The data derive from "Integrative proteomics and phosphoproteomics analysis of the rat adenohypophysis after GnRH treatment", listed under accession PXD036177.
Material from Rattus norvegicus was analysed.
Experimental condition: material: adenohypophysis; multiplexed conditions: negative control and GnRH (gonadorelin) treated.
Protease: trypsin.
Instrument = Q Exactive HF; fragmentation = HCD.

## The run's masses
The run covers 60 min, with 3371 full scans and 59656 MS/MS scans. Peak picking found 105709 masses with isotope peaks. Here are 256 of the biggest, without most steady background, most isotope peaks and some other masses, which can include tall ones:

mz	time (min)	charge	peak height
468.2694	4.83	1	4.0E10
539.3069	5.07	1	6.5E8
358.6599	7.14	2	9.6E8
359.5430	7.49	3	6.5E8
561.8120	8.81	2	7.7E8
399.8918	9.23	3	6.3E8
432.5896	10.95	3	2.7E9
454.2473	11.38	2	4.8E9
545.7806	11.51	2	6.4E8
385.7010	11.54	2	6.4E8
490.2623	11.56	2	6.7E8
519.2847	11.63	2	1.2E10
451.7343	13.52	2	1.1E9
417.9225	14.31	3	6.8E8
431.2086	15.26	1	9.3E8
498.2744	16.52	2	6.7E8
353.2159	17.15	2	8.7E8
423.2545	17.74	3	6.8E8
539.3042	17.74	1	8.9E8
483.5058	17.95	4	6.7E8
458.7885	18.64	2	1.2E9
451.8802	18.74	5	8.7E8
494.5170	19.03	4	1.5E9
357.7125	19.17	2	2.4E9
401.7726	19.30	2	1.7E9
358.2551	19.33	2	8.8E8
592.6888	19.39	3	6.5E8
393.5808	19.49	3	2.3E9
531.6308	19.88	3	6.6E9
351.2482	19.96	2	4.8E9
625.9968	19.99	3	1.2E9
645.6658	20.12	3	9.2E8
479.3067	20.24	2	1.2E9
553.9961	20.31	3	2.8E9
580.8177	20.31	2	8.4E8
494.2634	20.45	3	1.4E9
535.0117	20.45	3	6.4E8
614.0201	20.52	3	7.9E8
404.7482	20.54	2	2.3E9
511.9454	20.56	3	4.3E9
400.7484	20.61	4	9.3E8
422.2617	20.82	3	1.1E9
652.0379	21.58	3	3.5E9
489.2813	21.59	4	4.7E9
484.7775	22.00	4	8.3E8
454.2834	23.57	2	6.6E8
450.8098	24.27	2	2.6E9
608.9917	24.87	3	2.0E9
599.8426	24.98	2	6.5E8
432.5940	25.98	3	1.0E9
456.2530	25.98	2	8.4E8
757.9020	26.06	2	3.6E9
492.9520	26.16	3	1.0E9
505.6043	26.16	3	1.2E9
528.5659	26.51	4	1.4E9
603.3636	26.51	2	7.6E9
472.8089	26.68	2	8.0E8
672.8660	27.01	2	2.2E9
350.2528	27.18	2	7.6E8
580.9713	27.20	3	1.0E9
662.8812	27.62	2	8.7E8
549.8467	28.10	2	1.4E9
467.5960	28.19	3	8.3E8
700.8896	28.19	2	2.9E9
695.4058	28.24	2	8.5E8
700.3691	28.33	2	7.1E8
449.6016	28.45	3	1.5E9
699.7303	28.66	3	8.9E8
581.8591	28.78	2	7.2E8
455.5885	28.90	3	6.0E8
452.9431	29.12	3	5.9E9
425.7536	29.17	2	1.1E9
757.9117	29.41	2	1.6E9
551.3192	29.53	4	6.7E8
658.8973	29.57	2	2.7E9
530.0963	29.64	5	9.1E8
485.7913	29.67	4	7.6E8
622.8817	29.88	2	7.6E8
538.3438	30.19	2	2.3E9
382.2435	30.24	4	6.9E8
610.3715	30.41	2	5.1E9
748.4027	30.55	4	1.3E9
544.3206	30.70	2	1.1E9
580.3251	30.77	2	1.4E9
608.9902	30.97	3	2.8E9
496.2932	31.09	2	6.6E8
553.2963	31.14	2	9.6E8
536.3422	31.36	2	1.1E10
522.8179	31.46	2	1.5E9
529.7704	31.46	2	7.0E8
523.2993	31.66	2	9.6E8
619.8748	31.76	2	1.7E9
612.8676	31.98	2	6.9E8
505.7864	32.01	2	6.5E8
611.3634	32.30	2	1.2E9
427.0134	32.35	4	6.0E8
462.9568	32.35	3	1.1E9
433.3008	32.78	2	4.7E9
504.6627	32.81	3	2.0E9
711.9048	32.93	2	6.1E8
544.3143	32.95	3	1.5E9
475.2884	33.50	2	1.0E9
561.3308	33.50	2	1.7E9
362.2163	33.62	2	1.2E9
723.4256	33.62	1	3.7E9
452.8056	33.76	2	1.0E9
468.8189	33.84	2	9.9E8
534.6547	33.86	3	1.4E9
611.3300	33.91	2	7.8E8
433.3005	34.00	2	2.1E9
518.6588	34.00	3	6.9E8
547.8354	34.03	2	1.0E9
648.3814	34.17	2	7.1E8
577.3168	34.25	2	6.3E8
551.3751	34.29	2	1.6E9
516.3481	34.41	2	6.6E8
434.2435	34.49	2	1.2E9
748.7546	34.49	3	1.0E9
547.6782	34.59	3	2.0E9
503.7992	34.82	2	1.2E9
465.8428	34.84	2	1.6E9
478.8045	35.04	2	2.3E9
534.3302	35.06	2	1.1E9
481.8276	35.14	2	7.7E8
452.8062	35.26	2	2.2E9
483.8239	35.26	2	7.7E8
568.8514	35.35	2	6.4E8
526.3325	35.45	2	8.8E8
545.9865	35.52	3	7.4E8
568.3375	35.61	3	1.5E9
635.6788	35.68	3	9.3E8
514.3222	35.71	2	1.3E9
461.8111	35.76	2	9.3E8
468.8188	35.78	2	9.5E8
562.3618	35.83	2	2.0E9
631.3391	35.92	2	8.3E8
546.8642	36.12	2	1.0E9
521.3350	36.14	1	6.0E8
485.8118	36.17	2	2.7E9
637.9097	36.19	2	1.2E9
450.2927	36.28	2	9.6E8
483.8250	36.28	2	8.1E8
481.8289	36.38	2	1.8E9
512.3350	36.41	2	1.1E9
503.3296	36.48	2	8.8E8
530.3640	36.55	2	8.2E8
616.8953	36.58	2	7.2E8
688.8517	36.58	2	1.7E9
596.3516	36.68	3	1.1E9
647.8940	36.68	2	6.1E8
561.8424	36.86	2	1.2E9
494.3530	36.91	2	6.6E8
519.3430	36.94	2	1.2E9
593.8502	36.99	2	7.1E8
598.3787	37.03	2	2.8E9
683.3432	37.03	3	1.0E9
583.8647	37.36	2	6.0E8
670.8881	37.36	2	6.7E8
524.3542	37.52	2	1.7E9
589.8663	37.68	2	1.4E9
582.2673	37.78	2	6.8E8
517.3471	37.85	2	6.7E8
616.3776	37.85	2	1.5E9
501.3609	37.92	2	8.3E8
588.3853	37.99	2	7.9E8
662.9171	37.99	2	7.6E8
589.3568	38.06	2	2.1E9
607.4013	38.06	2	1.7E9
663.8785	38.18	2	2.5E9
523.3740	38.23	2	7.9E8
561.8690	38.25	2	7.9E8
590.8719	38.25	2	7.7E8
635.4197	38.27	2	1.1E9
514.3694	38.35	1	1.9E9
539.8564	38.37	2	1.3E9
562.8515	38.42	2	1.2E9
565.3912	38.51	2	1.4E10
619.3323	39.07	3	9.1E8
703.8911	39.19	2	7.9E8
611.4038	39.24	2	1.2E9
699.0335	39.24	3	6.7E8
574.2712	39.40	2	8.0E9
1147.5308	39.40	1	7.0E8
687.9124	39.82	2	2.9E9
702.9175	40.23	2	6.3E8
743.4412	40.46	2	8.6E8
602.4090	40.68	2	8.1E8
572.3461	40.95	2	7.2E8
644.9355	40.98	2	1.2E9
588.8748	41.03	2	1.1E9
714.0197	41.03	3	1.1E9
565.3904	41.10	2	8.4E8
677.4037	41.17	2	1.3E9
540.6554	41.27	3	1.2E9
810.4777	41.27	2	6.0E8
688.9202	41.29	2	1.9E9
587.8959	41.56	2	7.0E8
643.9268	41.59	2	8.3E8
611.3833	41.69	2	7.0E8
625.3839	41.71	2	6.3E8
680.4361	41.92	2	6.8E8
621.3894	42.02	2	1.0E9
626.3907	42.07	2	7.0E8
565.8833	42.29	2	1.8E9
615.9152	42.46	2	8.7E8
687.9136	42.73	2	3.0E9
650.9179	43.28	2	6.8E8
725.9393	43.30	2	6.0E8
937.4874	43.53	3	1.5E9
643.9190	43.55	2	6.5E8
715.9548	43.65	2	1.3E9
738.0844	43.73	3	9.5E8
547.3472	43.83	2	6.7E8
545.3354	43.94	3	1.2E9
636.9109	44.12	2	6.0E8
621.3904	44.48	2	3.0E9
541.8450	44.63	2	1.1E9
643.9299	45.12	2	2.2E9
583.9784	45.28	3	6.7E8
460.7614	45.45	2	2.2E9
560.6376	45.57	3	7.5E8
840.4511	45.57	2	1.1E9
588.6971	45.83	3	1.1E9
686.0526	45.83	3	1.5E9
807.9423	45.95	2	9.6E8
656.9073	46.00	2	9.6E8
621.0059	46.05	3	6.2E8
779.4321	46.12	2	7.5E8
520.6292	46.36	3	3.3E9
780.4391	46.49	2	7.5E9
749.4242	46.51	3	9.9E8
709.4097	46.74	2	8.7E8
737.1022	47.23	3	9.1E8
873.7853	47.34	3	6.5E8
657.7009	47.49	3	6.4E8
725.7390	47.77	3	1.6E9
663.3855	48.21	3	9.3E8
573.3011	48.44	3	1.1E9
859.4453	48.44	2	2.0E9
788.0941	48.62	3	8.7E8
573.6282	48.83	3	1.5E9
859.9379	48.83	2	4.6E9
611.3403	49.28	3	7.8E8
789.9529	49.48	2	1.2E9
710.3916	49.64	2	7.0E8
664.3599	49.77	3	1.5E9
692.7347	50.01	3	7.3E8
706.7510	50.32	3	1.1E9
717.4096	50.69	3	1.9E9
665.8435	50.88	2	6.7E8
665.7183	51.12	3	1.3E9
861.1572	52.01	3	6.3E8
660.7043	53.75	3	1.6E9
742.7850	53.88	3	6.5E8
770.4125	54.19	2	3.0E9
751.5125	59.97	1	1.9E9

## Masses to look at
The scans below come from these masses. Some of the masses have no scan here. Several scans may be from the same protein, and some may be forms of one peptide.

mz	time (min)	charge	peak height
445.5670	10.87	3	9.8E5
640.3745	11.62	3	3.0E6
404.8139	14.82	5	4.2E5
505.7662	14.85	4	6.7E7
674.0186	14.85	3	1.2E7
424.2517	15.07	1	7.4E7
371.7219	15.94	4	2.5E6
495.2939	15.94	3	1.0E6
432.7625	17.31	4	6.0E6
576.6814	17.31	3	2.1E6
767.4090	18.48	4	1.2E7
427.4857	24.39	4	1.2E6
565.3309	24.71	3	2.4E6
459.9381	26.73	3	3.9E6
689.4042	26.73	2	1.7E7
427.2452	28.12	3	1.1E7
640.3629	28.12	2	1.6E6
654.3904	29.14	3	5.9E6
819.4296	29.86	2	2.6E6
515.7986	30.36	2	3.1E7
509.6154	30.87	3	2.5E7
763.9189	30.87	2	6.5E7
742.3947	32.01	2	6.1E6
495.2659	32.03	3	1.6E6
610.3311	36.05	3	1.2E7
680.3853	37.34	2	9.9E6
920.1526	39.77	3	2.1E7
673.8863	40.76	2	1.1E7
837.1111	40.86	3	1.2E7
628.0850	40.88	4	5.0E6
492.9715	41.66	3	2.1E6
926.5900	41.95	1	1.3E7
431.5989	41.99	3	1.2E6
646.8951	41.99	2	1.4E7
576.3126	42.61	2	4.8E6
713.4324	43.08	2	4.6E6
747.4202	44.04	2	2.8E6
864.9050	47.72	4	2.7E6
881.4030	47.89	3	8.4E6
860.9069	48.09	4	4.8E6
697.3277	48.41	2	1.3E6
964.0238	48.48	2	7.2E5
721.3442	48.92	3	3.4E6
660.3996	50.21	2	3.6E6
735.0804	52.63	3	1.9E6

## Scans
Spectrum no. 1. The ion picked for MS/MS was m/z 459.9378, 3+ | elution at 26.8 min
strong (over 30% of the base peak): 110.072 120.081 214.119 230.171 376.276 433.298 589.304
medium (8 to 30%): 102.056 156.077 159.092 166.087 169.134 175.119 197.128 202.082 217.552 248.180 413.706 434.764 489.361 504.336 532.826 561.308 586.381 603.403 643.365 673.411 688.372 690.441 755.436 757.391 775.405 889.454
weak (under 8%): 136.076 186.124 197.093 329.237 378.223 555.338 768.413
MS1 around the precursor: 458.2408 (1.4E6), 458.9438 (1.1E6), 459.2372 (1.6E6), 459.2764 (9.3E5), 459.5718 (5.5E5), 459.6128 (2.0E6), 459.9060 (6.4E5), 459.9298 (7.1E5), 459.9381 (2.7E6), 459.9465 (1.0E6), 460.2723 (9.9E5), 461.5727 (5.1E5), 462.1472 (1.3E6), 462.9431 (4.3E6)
Fragment matches:
ion	m/z
y1+	376.28
y2+	489.36
y3+	603.40
y4+	690.44
b3+	589.30
b4+	688.37
b5+	775.41
b6+	889.45
y3-NH3+	586.38
y4-NH3+	673.41
b5-H2O+	757.39
a3+	561.31
internal SN	202.08
immonium E	102.06
whole tag	230.17
Assignment: (tmt)-TEEVSNLK(tmt) (99%)
Protein: La ribonucleoprotein 1, translational regulator (Larp1, A0A8I6GJC3)

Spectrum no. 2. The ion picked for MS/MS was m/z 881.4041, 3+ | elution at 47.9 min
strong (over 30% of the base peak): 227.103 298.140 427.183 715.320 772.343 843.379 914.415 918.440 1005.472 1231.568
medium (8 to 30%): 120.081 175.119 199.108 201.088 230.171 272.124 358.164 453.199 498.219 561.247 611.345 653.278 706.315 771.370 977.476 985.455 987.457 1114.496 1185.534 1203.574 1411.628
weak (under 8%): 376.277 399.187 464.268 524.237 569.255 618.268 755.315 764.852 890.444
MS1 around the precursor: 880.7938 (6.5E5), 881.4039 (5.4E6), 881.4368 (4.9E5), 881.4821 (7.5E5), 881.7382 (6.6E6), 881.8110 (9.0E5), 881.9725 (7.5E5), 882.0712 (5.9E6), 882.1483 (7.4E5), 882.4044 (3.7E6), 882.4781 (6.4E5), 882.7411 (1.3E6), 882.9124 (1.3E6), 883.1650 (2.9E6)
Fragment matches:
ion	m/z
y1+	175.12
y4+	561.25
y5+	618.27
y6+	715.32
y6++	358.16
y7+	772.34
y8+	843.38
y9+	914.42
y10+	985.46
y11+	1114.50
y12+	1185.53
y14+	1411.63
y14++	706.32
b2+	464.27
b3+	611.35
b4+	771.37
b5+	918.44
b6+	1005.47
b8+	1231.57
y4-H2O++	272.12
y7-NH3+	755.32
b6-H2O+	987.46
a5+	890.44
a6+	977.48
a8+	1203.57
internal PE-CO	199.11
internal EA	201.09
internal PE	227.10
internal PEA	298.14
internal EPEA	427.18
internal PEPE	453.20
internal PEAEA	498.22
internal PEPEA	524.24
internal PEAEAA	569.26
internal PEPEAE	653.28
immonium F	120.08
whole tag	230.17
Assignment: (tmt)-FSFC(cam)FSPEPEAEAAAGPGPC(cam)ER (99%)
Protein: Sequestosome-1 (Sqstm1, O08623)

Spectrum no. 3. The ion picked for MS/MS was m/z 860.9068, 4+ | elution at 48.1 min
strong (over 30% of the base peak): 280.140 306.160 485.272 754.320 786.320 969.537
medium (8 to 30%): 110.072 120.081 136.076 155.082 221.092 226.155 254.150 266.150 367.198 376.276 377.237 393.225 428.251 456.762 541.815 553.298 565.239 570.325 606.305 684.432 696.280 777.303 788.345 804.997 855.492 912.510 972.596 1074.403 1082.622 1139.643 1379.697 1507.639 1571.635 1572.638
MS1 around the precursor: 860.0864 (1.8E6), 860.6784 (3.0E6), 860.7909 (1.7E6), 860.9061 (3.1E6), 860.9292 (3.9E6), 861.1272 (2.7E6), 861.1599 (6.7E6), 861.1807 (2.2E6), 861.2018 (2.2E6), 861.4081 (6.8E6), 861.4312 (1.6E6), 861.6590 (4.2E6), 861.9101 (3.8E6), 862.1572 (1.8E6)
Fragment matches:
ion	m/z
y2+	306.16
y5+	565.24
y6+	696.28
y10+	1074.40
y15+	1571.64
y15++	786.32
b1+	377.24
b4+	684.43
b7+	855.49
b8+	912.51
b9+	969.54
b10+	1082.62
b11+	1139.64
y15-CH4SO+	1507.64
y15-CH4SO++	754.32
internal PG	155.08
internal GY	221.09
internal PGV	254.15
internal PPA	266.15
internal PPAT	367.20
immonium F	120.08
immonium Y	136.08
y15+ 13C	1572.64
Assignment: (tmt)-FPPLGGGGGIGYEANPGVPPATMSGSM(ox)MGSDMR (80%); (tmt)-FPPLGGGGGIGYEANPGVPPATM(ox)SGSMMGSDMR (5%)
The peaks do not settle the modification site.
Protein: Splicing factor proline and glutamine rich (Sfpq, A0ABZ3NND6)

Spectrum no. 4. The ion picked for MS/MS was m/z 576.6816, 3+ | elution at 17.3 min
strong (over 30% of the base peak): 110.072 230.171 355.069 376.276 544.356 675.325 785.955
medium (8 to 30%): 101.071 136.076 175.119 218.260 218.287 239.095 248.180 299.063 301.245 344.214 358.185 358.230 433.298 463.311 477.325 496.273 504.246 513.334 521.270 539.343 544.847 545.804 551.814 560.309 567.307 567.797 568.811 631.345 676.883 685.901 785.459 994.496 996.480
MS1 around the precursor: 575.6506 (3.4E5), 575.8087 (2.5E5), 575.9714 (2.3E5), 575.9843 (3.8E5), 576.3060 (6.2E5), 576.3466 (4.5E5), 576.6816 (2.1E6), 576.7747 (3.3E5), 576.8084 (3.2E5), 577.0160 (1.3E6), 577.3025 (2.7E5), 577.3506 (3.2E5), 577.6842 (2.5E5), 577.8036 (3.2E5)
Fragment matches:
ion	m/z
y1+	376.28
y2+	513.33
y7++	685.90
b1+	358.23
b5++	551.81
b7++	676.88
immonium Q	101.07
immonium H	110.07
whole tag	230.17
Assignment: (tmt)-QEK(tmt)EELHK(tmt) (95%)
Protein: Serine/threonine-protein kinase MRCK beta (Cdc42bpb, Q7TT49)

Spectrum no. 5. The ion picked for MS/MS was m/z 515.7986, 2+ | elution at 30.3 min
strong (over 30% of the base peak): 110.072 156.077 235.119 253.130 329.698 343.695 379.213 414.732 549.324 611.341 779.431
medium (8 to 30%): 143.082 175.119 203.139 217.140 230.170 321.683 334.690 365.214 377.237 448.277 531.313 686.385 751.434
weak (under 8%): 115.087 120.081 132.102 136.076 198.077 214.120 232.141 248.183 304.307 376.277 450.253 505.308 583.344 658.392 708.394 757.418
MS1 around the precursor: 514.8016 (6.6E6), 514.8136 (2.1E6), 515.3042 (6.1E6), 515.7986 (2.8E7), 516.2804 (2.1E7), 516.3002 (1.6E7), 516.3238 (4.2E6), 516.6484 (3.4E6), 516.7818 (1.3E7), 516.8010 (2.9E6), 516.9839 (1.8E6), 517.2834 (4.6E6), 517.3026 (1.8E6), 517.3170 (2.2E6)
Fragment matches:
ion	m/z
y1+	132.10
y2+	203.14
b1+	377.24
b2+	448.28
b3+	549.32
b4+	686.39
b4++	343.70
b5+	757.42
b5++	379.21
b6++	414.73
b7++	450.25
b3-H2O+	531.31
b4-H2O++	334.69
a4+	658.39
internal AA-CO	115.09
internal AA	143.08
internal AAA	214.12
immonium H	110.07
immonium F	120.08
whole tag	230.17
Assignment: (tmt)-FATHAAAL (99%)
Protein: Splicing factor proline and glutamine rich (Sfpq, A0ABZ3NND6)

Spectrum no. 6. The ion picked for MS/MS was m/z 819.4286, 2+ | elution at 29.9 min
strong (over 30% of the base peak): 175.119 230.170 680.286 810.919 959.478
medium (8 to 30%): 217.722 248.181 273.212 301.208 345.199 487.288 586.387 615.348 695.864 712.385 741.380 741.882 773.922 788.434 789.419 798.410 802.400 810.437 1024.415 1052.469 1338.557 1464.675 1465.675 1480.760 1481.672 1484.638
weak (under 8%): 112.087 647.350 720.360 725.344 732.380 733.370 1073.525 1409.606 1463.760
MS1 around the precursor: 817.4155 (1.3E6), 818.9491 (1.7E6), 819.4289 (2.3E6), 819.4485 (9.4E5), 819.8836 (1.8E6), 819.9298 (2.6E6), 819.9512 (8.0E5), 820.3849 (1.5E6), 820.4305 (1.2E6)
Fragment matches:
ion	m/z
y1+	175.12
y8+	1052.47
b3+	586.39
b10+	1463.76
b10++	732.38
prec-H2O++	810.44
prec-NH3++	810.92
immonium R-NH3	112.09
whole tag	230.17
Assignment: (tmt)-LSRPLEC(cam)AC(cam)FR (60%)
Protein: Ras-related GTP-binding protein A (Rraga, Q63486), if the peptide is right
Looks chimeric with: (tmt)-AWQGTADGGMMER, charge 2, m/z 819.88; its peaks: b2+ 487.29, b3+ 615.35, y6+ 680.29, b7+ 959.48, y10+ 1024.42, b9+ 1073.53, y12+ 1338.56

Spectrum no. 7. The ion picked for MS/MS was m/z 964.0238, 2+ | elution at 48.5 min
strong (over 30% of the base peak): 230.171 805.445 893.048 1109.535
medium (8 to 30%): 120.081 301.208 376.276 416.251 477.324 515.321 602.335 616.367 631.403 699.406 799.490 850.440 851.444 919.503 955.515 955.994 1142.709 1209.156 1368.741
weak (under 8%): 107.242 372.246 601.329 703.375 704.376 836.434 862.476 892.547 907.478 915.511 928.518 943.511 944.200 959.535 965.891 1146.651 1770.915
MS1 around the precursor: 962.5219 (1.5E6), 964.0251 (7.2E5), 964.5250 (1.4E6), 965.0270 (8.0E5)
Fragment matches:
ion	m/z
b1+	416.25
b2+	515.32
b3+	616.37
b7++	699.41
b9++	805.45
b11++	919.50
prec-NH3++	955.52
immonium F	120.08
whole tag	230.17
Assignment: (tmt)-WVTYFNK(tmt)PDIDA (99%)
Protein: Cytochrome c oxidase subunit 5A, mitochondrial (Cox5a, P11240)

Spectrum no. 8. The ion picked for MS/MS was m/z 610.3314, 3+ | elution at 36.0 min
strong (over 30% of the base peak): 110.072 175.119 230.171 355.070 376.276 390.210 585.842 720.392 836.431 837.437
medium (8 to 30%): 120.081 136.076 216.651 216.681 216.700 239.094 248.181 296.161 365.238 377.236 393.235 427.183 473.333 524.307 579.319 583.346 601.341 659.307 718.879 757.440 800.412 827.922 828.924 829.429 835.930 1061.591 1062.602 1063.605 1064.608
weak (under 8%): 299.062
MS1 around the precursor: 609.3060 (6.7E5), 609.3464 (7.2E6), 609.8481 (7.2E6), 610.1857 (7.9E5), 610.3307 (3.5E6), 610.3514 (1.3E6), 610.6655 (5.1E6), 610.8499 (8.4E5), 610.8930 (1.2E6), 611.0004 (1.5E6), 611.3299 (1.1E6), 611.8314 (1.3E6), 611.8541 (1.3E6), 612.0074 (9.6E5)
Fragment matches:
ion	m/z
y1+	175.12
y3+	390.21
y6+	659.31
y10++	718.88
b1+	393.24
b2+	579.32
b5++	585.84
b8++	720.39
a1+	365.24
immonium F	120.08
immonium Y	136.08
whole tag	230.17
Assignment: (tmt)-YWFSK(tmt)PGDQSR (99%)
Protein: Lipase maturation factor 2 (Lmf2, A1L1J9)

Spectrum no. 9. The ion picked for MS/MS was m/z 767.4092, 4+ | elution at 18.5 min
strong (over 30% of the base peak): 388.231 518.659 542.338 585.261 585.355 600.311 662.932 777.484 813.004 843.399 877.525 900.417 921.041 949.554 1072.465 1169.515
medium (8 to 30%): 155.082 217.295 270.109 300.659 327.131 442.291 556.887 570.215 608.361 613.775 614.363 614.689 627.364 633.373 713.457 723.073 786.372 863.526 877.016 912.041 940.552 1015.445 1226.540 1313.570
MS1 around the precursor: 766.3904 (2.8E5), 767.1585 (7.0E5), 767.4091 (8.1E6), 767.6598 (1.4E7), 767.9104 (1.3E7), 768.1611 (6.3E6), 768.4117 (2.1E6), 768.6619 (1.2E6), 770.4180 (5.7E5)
Fragment matches:
ion	m/z
y4+	388.23
y6+	600.31
y6++	300.66
y8+	786.37
y9+	843.40
y10+	900.42
y11+	1015.45
y12+	1072.47
y13+	1169.52
y13++	585.26
y14+	1226.54
y14++	613.78
y15+	1313.57
b4++	556.89
b6++	662.93
b6+++	442.29
b7++	713.46
b8++	777.48
b8+++	518.66
b9++	813.00
b9+++	542.34
b10++	877.53
b10+++	585.36
b11++	921.04
b11+++	614.36
b12++	949.55
b12+++	633.37
b15+++	723.07
b11-H2O++	912.04
b12-H2O++	940.55
internal GP	155.08
internal PGD	270.11
internal GPGD	327.13
Assignment: (tmt)-K(tmt)K(tmt)PAPDTQAESGPGDGGGEPDGGVR (99%)
Protein: La ribonucleoprotein 1, translational regulator (Larp1, A0A8I6GJC3)

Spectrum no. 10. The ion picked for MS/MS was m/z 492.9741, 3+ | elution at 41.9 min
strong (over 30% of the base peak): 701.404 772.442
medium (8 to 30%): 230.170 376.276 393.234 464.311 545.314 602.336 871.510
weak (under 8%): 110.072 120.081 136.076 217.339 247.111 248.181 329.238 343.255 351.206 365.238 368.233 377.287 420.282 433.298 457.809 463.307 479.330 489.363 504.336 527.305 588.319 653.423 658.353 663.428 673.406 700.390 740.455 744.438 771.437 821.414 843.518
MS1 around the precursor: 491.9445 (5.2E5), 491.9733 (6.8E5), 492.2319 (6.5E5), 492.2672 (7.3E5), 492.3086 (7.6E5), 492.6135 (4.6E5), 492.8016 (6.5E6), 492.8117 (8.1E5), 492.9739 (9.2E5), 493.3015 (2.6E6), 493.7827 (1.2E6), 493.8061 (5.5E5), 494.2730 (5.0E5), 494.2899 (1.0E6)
Fragment matches:
ion	m/z
y1+	376.28
y2+	463.31
y4+	663.43
b3+	588.32
b4+	701.40
a4+	673.41
whole tag	230.17
Assignment: (tmt)-ETQLLSLSK(tmt) (98%)
Protein: RCG56136, isoform CRA_a (Tmf1, A6IBF4)

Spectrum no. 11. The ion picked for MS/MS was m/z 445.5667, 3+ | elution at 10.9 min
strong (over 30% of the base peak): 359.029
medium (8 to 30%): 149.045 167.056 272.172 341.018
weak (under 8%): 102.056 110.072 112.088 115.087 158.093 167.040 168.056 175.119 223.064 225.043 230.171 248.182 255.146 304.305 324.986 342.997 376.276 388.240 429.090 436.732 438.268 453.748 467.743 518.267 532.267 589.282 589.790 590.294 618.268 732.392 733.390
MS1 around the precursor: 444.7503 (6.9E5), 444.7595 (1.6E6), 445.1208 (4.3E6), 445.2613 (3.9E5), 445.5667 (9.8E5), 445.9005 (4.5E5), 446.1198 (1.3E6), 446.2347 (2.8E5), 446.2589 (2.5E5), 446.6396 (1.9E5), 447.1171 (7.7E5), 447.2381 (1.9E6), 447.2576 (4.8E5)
Fragment matches:
ion	m/z
y1+	175.12
y2+	272.17
y5+	618.27
b6++	467.74
b7++	532.27
y1-NH3+	158.09
y2-NH3+	255.15
immonium E	102.06
immonium R-NH3	112.09
whole tag	230.17
Assignment: (tmt)-YRPAGC(cam)EPR (90%)
Protein: Beta-1,4-galactosyltransferase 3 (B4galt3, Q6P768)

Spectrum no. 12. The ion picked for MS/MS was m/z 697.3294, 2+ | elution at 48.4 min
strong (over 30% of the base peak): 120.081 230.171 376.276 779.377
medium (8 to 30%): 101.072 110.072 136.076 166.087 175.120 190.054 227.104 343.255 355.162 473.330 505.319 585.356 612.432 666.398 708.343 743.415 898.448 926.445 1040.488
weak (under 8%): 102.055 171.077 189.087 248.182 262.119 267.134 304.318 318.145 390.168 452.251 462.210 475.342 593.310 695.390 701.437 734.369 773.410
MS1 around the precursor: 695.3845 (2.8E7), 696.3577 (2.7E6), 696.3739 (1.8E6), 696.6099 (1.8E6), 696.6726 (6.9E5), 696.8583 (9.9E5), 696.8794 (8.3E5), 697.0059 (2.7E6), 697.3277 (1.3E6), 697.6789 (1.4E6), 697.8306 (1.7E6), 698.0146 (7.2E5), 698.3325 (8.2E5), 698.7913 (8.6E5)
Fragment matches: nothing assigned
Assignment: no confident match

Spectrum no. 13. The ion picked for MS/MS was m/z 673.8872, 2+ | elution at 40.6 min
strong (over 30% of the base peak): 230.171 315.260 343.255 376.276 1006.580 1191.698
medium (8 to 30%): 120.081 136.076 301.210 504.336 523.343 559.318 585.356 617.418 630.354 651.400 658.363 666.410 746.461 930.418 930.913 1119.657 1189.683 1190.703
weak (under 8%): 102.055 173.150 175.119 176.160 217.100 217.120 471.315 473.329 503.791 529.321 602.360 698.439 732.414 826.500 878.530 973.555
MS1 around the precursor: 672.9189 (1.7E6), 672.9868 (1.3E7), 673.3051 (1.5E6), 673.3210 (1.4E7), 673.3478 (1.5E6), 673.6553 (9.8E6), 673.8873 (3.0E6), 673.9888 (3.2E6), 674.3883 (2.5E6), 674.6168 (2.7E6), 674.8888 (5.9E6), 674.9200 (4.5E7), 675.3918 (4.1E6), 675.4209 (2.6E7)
Fragment matches: nothing assigned
Assignment: unassigned

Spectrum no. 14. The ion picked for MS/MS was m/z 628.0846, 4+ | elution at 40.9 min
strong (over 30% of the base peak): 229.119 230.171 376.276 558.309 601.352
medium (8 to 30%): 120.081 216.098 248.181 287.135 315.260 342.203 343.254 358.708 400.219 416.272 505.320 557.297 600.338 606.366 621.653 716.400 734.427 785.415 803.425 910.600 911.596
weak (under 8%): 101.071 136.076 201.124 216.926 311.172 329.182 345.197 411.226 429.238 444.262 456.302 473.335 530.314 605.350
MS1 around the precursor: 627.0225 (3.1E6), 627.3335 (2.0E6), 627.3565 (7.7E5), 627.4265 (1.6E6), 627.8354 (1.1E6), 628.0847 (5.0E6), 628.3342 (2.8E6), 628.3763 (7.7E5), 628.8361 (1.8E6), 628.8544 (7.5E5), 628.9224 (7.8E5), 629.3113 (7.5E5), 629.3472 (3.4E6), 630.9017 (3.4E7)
Fragment matches:
ion	m/z
y1+	376.28
y2+	505.32
y3+	606.37
y4+	734.43
b2+	416.27
b5+	716.40
b6+	803.43
y4-H2O++	358.71
b6-H2O+	785.42
internal GSA	216.10
internal VQT-H2O	311.17
internal VQT	329.18
immonium Q	101.07
whole tag	230.17
Assignment: (tmt)-SVWGGSVGSAGLAGM(ox)GGVQTEK(tmt) (90%)
Protein: Keratin, type I cytoskeletal 18 (Krt18, Q5BJY9) (or a close relative)

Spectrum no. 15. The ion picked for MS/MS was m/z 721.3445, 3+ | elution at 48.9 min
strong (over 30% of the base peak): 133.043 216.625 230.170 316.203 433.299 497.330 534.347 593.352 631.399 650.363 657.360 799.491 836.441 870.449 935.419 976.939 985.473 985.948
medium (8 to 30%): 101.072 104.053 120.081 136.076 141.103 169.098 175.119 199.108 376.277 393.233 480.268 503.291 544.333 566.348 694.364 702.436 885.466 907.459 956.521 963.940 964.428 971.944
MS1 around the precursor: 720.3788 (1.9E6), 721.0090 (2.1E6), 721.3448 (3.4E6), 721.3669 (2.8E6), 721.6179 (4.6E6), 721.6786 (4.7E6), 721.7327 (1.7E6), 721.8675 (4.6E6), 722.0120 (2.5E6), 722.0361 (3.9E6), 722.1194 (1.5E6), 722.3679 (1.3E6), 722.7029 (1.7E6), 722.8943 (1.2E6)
Fragment matches:
ion	m/z
y1+	175.12
y4+	503.29
y5+	650.36
y7+	870.45
y8+	985.47
b3+	497.33
b4+	657.36
b6+	885.47
immonium Q	101.07
immonium M	104.05
immonium F	120.08
immonium C(cam)	133.04
immonium Y	136.08
whole tag	230.17
Assignment: (tmt)-GPLC(cam)IDC(cam)MDGYFSLQR picked at isotope +1 (99%)
Protein: Protein disulfide isomerase Creld2 (Creld2, Q4G063)

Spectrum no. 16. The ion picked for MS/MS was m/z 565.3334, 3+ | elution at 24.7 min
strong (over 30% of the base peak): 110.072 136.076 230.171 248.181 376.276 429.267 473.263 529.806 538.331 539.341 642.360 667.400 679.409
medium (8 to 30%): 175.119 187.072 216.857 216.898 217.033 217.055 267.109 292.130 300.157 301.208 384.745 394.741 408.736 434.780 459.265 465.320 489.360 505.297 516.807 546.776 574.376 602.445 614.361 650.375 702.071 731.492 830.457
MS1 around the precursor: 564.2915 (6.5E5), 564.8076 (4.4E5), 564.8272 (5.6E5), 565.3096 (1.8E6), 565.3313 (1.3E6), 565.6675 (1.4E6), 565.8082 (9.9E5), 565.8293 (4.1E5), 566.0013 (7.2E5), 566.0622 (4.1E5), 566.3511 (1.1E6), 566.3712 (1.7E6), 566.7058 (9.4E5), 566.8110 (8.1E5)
Fragment matches:
ion	m/z
y1+	376.28
y2+	489.36
y3+	602.45
y4+	731.49
y5++	434.78
b2+	505.30
b3+	642.36
b7++	546.78
y9-H2O++	650.38
a3+	614.36
immonium H	110.07
whole tag	230.17
Assignment: (tmt)-FQHPSHELLK(tmt) (99%)
Protein: La ribonucleoprotein 1, translational regulator (Larp1, A0A8I6GJC3)

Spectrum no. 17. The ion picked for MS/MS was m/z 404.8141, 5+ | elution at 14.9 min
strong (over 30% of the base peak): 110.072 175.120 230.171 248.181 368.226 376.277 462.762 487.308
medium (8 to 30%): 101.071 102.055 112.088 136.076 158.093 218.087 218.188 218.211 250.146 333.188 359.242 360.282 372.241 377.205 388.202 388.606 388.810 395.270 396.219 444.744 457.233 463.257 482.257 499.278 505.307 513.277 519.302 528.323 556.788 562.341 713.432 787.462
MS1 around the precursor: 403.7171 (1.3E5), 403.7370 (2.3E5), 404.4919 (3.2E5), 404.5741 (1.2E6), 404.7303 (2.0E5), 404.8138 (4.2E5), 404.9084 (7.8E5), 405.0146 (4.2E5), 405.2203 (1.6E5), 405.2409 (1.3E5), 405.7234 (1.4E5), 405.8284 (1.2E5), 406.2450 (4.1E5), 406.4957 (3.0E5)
Fragment matches:
ion	m/z
y1+	376.28
b4++	388.20
b5++	444.74
b6++	513.28
b7++	556.79
b9+++	457.23
y2-NH3+	487.31
immonium Q	101.07
immonium E	102.06
immonium H	110.07
immonium R-NH3	112.09
whole tag	230.17
Assignment: (tmt)-RMEELHSQEM(ox)QK(tmt) (99%)
Protein: Splicing factor proline and glutamine rich (Sfpq, A0ABZ3NND6)

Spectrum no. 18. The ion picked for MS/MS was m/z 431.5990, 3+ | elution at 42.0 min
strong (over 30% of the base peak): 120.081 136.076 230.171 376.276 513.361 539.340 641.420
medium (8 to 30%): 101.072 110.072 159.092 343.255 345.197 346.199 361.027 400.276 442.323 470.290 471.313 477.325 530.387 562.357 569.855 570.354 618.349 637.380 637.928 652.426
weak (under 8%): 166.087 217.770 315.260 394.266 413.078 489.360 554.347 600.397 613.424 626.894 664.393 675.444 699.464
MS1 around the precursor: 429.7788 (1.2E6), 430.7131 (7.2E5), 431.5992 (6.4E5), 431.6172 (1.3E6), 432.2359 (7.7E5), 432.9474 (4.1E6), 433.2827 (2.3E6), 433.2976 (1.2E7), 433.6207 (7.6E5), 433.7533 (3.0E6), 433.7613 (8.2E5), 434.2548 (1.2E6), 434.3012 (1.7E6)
Fragment matches:
ion	m/z
y1+	376.28
y2+	562.36
y3+	675.44
b2+	400.28
b3+	471.31
b4+	618.35
b4-CH4SO+	554.35
immonium W	159.09
whole tag	230.17
Assignment: (tmt)-AVAM(ox)LWK(tmt) (99%)
Protein: Succinate dehydrogenase [ubiquinone] cytochrome b small subunit, mitochondrial (Sdhd, Q6PCT8)

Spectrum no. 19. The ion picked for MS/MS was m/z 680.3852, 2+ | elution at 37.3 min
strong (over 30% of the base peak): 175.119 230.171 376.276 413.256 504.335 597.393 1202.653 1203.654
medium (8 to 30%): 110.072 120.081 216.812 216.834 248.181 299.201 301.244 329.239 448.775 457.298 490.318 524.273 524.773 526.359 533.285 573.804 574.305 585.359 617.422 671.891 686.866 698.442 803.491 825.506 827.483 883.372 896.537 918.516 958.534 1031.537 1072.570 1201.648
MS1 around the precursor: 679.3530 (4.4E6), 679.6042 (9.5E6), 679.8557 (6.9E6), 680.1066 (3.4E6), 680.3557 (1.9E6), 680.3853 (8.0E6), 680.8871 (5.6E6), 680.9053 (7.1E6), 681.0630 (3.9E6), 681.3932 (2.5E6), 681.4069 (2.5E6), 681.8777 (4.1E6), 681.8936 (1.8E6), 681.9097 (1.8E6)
Fragment matches:
ion	m/z
y1+	175.12
y4+	533.29
y8+	1031.54
b1+	329.24
b2+	457.30
b3+	585.36
b4+	698.44
b5+	827.48
b6+	958.53
b7+	1072.57
a1+	301.24
whole tag	230.17
Assignment: (tmt)-VQQLEMNLR (99%)
Protein: Ras-related GTP-binding protein A (Rraga, Q63486) (or a close relative)

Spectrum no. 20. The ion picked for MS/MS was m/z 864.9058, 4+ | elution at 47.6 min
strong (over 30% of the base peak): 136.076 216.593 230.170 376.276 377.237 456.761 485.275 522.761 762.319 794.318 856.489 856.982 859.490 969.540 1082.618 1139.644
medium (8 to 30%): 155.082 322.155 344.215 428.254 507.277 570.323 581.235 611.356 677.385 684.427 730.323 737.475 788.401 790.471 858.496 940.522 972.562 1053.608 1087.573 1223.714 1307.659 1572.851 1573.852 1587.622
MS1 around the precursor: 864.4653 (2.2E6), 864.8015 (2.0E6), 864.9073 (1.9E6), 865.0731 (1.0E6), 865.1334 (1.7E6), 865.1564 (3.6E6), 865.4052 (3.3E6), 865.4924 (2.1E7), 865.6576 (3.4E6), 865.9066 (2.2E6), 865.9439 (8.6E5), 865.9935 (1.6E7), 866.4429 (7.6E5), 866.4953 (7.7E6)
Fragment matches:
ion	m/z
y2+	322.16
y5+	581.24
y15+	1587.62
y15++	794.32
b1+	377.24
b4+	684.43
b9+	969.54
b10+	1082.62
b11+	1139.64
y15-CH4SO++	762.32
immonium Y	136.08
whole tag	230.17
Assignment: (tmt)-FPPLGGGGGIGYEANPGVPPATM(ox)SGSMMGSDM(ox)R (45%); (tmt)-FPPLGGGGGIGYEANPGVPPATMSGSMM(ox)GSDM(ox)R (25%); (tmt)-FPPLGGGGGIGYEANPGVPPATMSGSM(ox)MGSDM(ox)R (20%)
The peaks do not settle the modification site.
Protein: Splicing factor proline and glutamine rich (Sfpq, A0ABZ3NND6)

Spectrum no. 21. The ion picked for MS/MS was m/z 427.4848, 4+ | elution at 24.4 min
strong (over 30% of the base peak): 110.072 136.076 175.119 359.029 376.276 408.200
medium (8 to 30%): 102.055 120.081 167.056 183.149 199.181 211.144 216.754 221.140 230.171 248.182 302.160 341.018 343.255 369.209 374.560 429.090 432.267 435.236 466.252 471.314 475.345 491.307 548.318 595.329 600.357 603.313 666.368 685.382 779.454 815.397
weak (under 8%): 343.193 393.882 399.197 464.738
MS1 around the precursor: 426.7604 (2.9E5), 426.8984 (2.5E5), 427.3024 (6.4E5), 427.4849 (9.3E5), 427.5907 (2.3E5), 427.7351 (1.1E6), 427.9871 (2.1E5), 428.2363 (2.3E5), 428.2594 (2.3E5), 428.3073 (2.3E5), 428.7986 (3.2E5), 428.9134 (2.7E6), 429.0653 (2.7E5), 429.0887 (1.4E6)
Fragment matches:
ion	m/z
y1+	175.12
y4+	466.25
y5+	603.31
y5++	302.16
y7+	815.40
y7++	408.20
y8++	464.74
b2+	432.27
b3+	595.33
b4+	666.37
b5+	779.45
y7-H2O++	399.20
internal LP-CO	183.15
internal LP	211.14
immonium H	110.07
immonium Y	136.08
whole tag	230.17
Assignment: (tmt)-TTYALLPDHGPHR (99%)
Protein: NAC alpha domain containing (Nacad, A0ABK0L8A8)

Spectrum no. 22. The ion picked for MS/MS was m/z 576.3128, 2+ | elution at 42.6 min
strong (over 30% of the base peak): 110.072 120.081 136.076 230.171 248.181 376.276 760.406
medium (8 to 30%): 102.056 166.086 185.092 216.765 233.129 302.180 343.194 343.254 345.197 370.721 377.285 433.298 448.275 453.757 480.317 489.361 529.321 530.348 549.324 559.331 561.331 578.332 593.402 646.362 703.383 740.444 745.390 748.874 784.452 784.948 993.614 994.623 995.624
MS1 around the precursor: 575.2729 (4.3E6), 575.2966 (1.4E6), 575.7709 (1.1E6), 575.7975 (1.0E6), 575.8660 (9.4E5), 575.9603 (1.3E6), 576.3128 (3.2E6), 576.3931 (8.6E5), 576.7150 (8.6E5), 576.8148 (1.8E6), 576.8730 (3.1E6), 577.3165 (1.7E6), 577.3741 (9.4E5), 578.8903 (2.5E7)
Fragment matches:
ion	m/z
b3+	559.33
b4+	646.36
b5+	703.38
b6+	760.41
immonium E	102.06
immonium Y	136.08
whole tag	230.17
Assignment: (tmt)-ESLSGGPYL (98%)
Protein: N(alpha)-acetyltransferase 38, NatC auxiliary subunit (Naa38, A0ABK0LJ99)

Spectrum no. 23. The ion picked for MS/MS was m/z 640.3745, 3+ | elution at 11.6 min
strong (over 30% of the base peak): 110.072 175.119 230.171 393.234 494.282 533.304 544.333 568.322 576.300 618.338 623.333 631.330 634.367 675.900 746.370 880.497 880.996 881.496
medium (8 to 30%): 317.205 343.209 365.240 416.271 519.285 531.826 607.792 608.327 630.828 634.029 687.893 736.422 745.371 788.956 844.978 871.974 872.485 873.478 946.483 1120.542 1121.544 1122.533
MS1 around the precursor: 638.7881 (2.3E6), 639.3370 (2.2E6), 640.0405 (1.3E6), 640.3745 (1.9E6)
Fragment matches:
ion	m/z
y1+	175.12
y3+	343.21
y5+	568.32
y7++	531.83
y10++	687.89
b1+	317.21
b2+	416.27
b3+	544.33
b8++	675.90
b12++	872.49
prec-H2O+++	634.03
prec-NH3+++	634.37
immonium H	110.07
whole tag	230.17
Assignment: (tmt)-SVQPQSHK(tmt)PQPAR picked at isotope +1 (99%)
Protein: La ribonucleoprotein 1, translational regulator (Larp1, A0A8I6GJC3)

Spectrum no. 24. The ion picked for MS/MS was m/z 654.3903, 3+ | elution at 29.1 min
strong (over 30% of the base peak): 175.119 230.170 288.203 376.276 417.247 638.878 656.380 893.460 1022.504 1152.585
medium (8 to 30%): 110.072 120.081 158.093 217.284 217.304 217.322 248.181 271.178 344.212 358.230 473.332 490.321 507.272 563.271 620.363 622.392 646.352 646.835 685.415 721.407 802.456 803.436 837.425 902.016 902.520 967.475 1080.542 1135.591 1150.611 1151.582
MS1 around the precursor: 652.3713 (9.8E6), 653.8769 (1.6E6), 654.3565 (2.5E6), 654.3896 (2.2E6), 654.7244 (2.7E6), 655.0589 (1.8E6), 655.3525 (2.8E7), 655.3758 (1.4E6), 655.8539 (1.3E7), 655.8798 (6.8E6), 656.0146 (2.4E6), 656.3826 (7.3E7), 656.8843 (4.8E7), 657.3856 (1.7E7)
Fragment matches:
ion	m/z
y1+	376.28
y7++	638.88
y10++	802.46
b1+	358.23
b4+	685.42
whole tag	230.17
Assignment: (tmt)-QVLDGK(tmt)EEVEK(tmt) (90%)
Protein: RCG56136, isoform CRA_a (Tmf1, A6IBF4)
Looks chimeric with: (tmt)-NYITGDELR, charge 2, m/z 655.35; its peaks: y1+ 175.12, y2+ 288.20, y3+ 417.25, b3+ 620.36, b4+ 721.41, b6+ 893.46, b7+ 1022.50

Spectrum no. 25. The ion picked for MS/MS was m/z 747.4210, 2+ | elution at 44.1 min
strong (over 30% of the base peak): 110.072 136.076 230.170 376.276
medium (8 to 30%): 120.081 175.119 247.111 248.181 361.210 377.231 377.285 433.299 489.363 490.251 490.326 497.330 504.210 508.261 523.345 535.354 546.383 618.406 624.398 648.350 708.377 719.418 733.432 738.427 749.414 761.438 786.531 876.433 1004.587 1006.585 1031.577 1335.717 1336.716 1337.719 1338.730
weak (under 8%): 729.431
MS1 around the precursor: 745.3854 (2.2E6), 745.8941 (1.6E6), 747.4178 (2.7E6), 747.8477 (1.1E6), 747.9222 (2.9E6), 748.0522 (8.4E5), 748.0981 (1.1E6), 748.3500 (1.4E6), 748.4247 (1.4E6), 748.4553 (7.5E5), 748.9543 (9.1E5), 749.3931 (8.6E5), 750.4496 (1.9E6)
Fragment matches: nothing assigned
Assignment: unknown

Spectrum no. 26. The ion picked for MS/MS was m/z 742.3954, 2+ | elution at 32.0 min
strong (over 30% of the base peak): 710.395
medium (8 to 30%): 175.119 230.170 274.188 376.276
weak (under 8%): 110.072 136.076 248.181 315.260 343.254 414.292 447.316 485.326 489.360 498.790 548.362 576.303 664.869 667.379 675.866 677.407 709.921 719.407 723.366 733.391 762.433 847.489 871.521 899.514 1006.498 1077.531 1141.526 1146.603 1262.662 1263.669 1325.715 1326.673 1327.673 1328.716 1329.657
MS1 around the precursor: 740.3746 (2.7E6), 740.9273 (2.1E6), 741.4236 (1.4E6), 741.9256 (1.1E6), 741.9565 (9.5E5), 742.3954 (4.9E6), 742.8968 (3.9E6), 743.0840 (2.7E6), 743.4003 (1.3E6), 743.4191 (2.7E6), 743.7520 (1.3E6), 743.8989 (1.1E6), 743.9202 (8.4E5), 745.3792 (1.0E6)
Fragment matches:
ion	m/z
y1+	175.12
y2+	274.19
y10+	1141.53
b1+	343.25
b2+	414.29
b3+	485.33
b6+	847.49
y9-CH4SO+	1006.50
y10-CH4SO+	1077.53
b9-CH4SO+	1146.60
a1+	315.26
prec-CH4SO++	710.40
prec-H2O++	733.39
whole tag	230.17
Assignment: (tmt)-LAASFQSM(ox)EVR (99%)
Protein: Ras-related GTP-binding protein A (Rraga, Q63486) (or a close relative)

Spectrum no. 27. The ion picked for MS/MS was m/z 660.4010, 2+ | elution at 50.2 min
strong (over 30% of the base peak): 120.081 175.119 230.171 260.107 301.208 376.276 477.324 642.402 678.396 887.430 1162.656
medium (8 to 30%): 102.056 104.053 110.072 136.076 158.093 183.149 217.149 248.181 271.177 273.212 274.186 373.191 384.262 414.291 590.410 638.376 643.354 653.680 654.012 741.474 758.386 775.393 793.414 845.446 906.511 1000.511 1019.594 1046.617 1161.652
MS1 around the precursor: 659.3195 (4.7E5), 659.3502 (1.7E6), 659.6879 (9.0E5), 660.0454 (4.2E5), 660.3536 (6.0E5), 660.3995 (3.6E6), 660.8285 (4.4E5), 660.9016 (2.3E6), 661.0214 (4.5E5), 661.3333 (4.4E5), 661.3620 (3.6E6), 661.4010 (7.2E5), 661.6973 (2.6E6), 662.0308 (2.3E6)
Fragment matches:
ion	m/z
y1+	175.12
y2+	274.19
y6+	678.40
y7+	793.41
y8+	906.51
y9+	1019.59
b1+	301.21
b2+	414.29
b4+	642.40
b5+	741.47
b8+	1046.62
y1-NH3+	158.09
a1+	273.21
immonium F	120.08
whole tag	230.17
Assignment: (tmt)-ALLDVFTGVR (99%)
Protein: DNA ligase (Lig3, A6HHE1)
Looks chimeric with: (tmt)-SPNTEEIFNMLTK(tmt), charge 3, m/z 661.36; its peaks: y1+ 376.28, y2+ 477.32, y3+ 590.41, b5+ 758.39, b6+ 887.43, b7+ 1000.51

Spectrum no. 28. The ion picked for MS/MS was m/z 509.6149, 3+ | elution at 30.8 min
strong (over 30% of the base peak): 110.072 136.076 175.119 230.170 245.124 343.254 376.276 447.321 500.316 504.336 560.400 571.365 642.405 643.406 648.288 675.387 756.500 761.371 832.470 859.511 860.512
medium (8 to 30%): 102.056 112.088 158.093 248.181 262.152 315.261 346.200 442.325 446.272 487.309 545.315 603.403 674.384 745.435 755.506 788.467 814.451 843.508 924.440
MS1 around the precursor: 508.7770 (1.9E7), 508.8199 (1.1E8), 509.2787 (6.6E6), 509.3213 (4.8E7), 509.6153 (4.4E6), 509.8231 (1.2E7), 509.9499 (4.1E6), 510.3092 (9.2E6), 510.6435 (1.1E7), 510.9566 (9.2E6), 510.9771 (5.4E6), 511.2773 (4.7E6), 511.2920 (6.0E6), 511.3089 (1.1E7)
Fragment matches:
ion	m/z
y1+	376.28
y2+	504.34
y3+	603.40
b3+	648.29
b4+	761.37
b5+	924.44
y2-NH3+	487.31
immonium E	102.06
immonium Y	136.08
whole tag	230.17
Assignment: (tmt)-EC(cam)ELYVQK(tmt) (99%)
Protein: cAMP-dependent protein kinase type I-alpha regulatory subunit (Prkar1a, P09456)
Looks chimeric with: (tmt)-LVEAISR, charge 2, m/z 508.82; its peaks: y1+ 175.12, y2+ 262.15, b2+ 442.33, y4+ 446.27, b3+ 571.37, b4+ 642.41, y6+ 674.38

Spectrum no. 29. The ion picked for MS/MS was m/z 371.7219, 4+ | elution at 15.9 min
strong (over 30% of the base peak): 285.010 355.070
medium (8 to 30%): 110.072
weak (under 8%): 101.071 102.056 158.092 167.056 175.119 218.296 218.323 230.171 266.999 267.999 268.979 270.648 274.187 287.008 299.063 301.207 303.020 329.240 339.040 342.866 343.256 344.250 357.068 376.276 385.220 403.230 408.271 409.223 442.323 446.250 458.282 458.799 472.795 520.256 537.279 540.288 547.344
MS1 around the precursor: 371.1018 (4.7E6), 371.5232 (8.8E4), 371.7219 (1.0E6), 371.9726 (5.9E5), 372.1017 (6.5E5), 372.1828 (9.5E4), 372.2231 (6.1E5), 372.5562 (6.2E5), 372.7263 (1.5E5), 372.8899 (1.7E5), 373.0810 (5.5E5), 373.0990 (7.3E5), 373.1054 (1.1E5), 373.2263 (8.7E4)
Fragment matches:
ion	m/z
y1+	175.12
y2+	274.19
y3+	403.23
y4+	540.29
y4++	270.65
y6+++	342.87
b1+	343.26
b2+	458.28
b3++	408.27
b4++	472.80
y1-NH3+	158.09
y3-H2O+	385.22
immonium E	102.06
immonium H	110.07
whole tag	230.17
Assignment: (tmt)-LDK(tmt)EHEVR (99%)
Protein: Growth hormone receptor (Ghr, P16310)

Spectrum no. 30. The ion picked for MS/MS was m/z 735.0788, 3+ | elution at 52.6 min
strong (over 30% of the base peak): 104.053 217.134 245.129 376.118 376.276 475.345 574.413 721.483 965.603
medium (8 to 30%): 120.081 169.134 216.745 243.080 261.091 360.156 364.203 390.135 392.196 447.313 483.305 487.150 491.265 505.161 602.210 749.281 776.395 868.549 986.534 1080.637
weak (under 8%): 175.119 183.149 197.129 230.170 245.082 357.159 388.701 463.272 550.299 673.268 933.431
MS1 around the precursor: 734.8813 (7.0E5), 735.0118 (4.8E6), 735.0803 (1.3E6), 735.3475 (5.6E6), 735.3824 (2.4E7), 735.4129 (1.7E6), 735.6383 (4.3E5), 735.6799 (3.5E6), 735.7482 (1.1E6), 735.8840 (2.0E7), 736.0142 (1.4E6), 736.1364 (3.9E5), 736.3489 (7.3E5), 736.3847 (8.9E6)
Fragment matches:
ion	m/z
y1+	376.28
y2+	447.31
b6+	933.43
immonium F	120.08
whole tag	230.17
Assignment: (tmt)-SC(cam)PPFDIVIDGLNVAK(tmt) (60%)
Protein: Mitochondrial ribonuclease P catalytic subunit (Prorp, B5DF07), if the peptide is right

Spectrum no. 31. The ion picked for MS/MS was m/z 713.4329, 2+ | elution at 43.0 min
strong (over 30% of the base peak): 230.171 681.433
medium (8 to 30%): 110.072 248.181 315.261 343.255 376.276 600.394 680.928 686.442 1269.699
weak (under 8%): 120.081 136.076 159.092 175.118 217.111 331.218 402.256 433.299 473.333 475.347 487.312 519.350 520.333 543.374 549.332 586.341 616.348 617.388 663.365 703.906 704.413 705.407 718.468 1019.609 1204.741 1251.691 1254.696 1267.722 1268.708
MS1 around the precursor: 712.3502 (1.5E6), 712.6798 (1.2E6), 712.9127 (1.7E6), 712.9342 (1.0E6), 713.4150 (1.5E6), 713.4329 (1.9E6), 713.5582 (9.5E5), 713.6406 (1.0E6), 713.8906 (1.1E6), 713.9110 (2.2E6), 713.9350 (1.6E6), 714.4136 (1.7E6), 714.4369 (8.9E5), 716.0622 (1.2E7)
Fragment matches:
ion	m/z
y1+	376.28
y2+	475.35
y5+	718.47
b1+	343.26
y8-CH4SO+	1019.61
a1+	315.26
prec-CH4SO++	681.43
prec-H2O++	704.41
immonium F	120.08
whole tag	230.17
Assignment: (tmt)-LM(ox)FASGVVK(tmt) (99%)
Protein: Lipase maturation factor 2 (Lmf2, A1L1J9)

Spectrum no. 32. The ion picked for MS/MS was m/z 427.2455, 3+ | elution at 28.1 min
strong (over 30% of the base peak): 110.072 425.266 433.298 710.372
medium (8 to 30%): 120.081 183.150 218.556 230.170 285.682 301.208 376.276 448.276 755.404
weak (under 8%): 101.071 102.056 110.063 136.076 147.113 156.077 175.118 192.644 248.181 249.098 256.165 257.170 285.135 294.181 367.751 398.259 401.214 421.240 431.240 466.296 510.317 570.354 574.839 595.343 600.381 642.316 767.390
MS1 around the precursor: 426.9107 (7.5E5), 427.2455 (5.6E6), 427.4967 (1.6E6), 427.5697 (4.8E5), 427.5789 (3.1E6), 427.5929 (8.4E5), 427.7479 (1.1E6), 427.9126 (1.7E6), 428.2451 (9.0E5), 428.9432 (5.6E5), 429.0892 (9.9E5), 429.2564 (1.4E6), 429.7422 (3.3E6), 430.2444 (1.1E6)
Fragment matches:
ion	m/z
y1+	376.28
y2+	433.30
y3+	570.35
y3++	285.68
b1+	301.21
b2+	448.28
b3+	595.34
b4+	710.37
prec-H2O+++	421.24
immonium H	110.07
immonium F	120.08
whole tag	230.17
Assignment: (tmt)-AFFDHGK(tmt) (99%)
Protein: Mitochondrial ribonuclease P catalytic subunit (Prorp, B5DF07)

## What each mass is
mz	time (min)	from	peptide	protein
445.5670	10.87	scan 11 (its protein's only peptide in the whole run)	(tmt)-YRPAGC(cam)EPR	B4galt3 (rests on one peptide)
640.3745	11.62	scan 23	(tmt)-SVQPQSHK(tmt)PQPAR picked at isotope +1	Larp1
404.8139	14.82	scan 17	(tmt)-RMEELHSQEM(ox)QK(tmt)	Sfpq
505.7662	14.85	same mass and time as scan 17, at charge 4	(tmt)-RMEELHSQEM(ox)QK(tmt)	Sfpq
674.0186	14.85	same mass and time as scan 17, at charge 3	(tmt)-RMEELHSQEM(ox)QK(tmt)	Sfpq
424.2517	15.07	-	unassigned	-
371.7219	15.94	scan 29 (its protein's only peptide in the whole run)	(tmt)-LDK(tmt)EHEVR	Ghr (rests on one peptide)
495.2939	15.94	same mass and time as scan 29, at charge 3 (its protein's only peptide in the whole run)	(tmt)-LDK(tmt)EHEVR	Ghr (rests on one peptide)
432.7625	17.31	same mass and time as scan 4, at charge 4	(tmt)-QEK(tmt)EELHK(tmt)	Cdc42bpb
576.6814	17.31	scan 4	(tmt)-QEK(tmt)EELHK(tmt)	Cdc42bpb
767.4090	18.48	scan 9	(tmt)-K(tmt)K(tmt)PAPDTQAESGPGDGGGEPDGGVR	Larp1
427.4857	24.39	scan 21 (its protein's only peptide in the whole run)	(tmt)-TTYALLPDHGPHR	Nacad (rests on one peptide)
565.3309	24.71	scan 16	(tmt)-FQHPSHELLK(tmt)	Larp1
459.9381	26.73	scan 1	(tmt)-TEEVSNLK(tmt)	Larp1
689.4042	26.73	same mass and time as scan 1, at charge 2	(tmt)-TEEVSNLK(tmt)	Larp1
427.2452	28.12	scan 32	(tmt)-AFFDHGK(tmt)	Prorp
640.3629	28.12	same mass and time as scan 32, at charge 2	(tmt)-AFFDHGK(tmt)	Prorp
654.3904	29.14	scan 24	(tmt)-QVLDGK(tmt)EEVEK(tmt)	Tmf1
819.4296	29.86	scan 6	(tmt)-LSRPLEC(cam)AC(cam)FR (uncertain)	Rraga, if the peptide is right
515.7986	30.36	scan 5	(tmt)-FATHAAAL	Sfpq
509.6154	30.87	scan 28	(tmt)-EC(cam)ELYVQK(tmt)	Prkar1a
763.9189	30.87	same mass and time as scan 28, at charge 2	(tmt)-EC(cam)ELYVQK(tmt)	Prkar1a
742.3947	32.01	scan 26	(tmt)-LAASFQSM(ox)EVR	Rraga (or a close relative)
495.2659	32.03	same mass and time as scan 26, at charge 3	(tmt)-LAASFQSM(ox)EVR	Rraga (or a close relative)
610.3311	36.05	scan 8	(tmt)-YWFSK(tmt)PGDQSR	Lmf2
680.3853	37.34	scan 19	(tmt)-VQQLEMNLR	Rraga (or a close relative)
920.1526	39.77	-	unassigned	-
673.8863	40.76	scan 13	unassigned	-
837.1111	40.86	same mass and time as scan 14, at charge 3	(tmt)-SVWGGSVGSAGLAGM(ox)GGVQTEK(tmt)	Krt18 (or a close relative)
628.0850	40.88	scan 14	(tmt)-SVWGGSVGSAGLAGM(ox)GGVQTEK(tmt)	Krt18 (or a close relative)
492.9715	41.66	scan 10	(tmt)-ETQLLSLSK(tmt)	Tmf1
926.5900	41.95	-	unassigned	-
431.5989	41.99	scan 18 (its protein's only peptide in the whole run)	(tmt)-AVAM(ox)LWK(tmt)	Sdhd (rests on one peptide)
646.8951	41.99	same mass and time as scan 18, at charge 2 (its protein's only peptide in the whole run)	(tmt)-AVAM(ox)LWK(tmt)	Sdhd (rests on one peptide)
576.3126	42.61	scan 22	(tmt)-ESLSGGPYL	Naa38
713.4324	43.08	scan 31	(tmt)-LM(ox)FASGVVK(tmt)	Lmf2
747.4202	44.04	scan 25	unassigned	-
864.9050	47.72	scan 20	(tmt)-FPPLGGGGGIGYEANPGVPPATM(ox)SGSMMGSDM(ox)R (site uncertain)	Sfpq
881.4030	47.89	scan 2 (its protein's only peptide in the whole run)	(tmt)-FSFC(cam)FSPEPEAEAAAGPGPC(cam)ER	Sqstm1 (rests on one peptide)
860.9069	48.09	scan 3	(tmt)-FPPLGGGGGIGYEANPGVPPATMSGSM(ox)MGSDMR (site uncertain)	Sfpq
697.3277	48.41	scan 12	unassigned	-
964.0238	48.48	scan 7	(tmt)-WVTYFNK(tmt)PDIDA	Cox5a
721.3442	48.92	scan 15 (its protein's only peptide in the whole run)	(tmt)-GPLC(cam)IDC(cam)MDGYFSLQR picked at isotope +1	Creld2 (rests on one peptide)
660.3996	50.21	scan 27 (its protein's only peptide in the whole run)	(tmt)-ALLDVFTGVR	Lig3 (rests on one peptide)
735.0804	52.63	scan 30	(tmt)-SC(cam)PPFDIVIDGLNVAK(tmt) (uncertain)	Prorp, if the peptide is right

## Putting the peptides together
- Scans 1, 9, 16 and 23: 4 peptides of La ribonucleoprotein 1, translational regulator (Larp1, A0A8I6GJC3). These scans cover residues 157-181, 291-303, 641-648 and 981-990 of its 1204 residues.
- Scans 3, 5, 17 and 20: 3 peptides of Splicing factor proline and glutamine rich (Sfpq, A0ABZ3NND6). These scans cover residues 379-386, 561-572 and 644-676 of its 720 residues.
- Scans 8 and 31: 2 peptides of Lipase maturation factor 2 (Lmf2, A1L1J9). These scans cover residues 177-185 and 563-573 of its 702 residues.
- Scans 10 and 24: 2 peptides of RCG56136, isoform CRA_a (Tmf1, A6IBF4). These scans cover residues 462-470 and 609-619 of its 1093 residues.
- Scans 19 and 26: 2 peptides of Ras-related GTP-binding protein A (Rraga, Q63486). These scans cover residues 184-192 and 245-255 of its 313 residues. Each could also come from a close relative. Scan 6 may belong here too.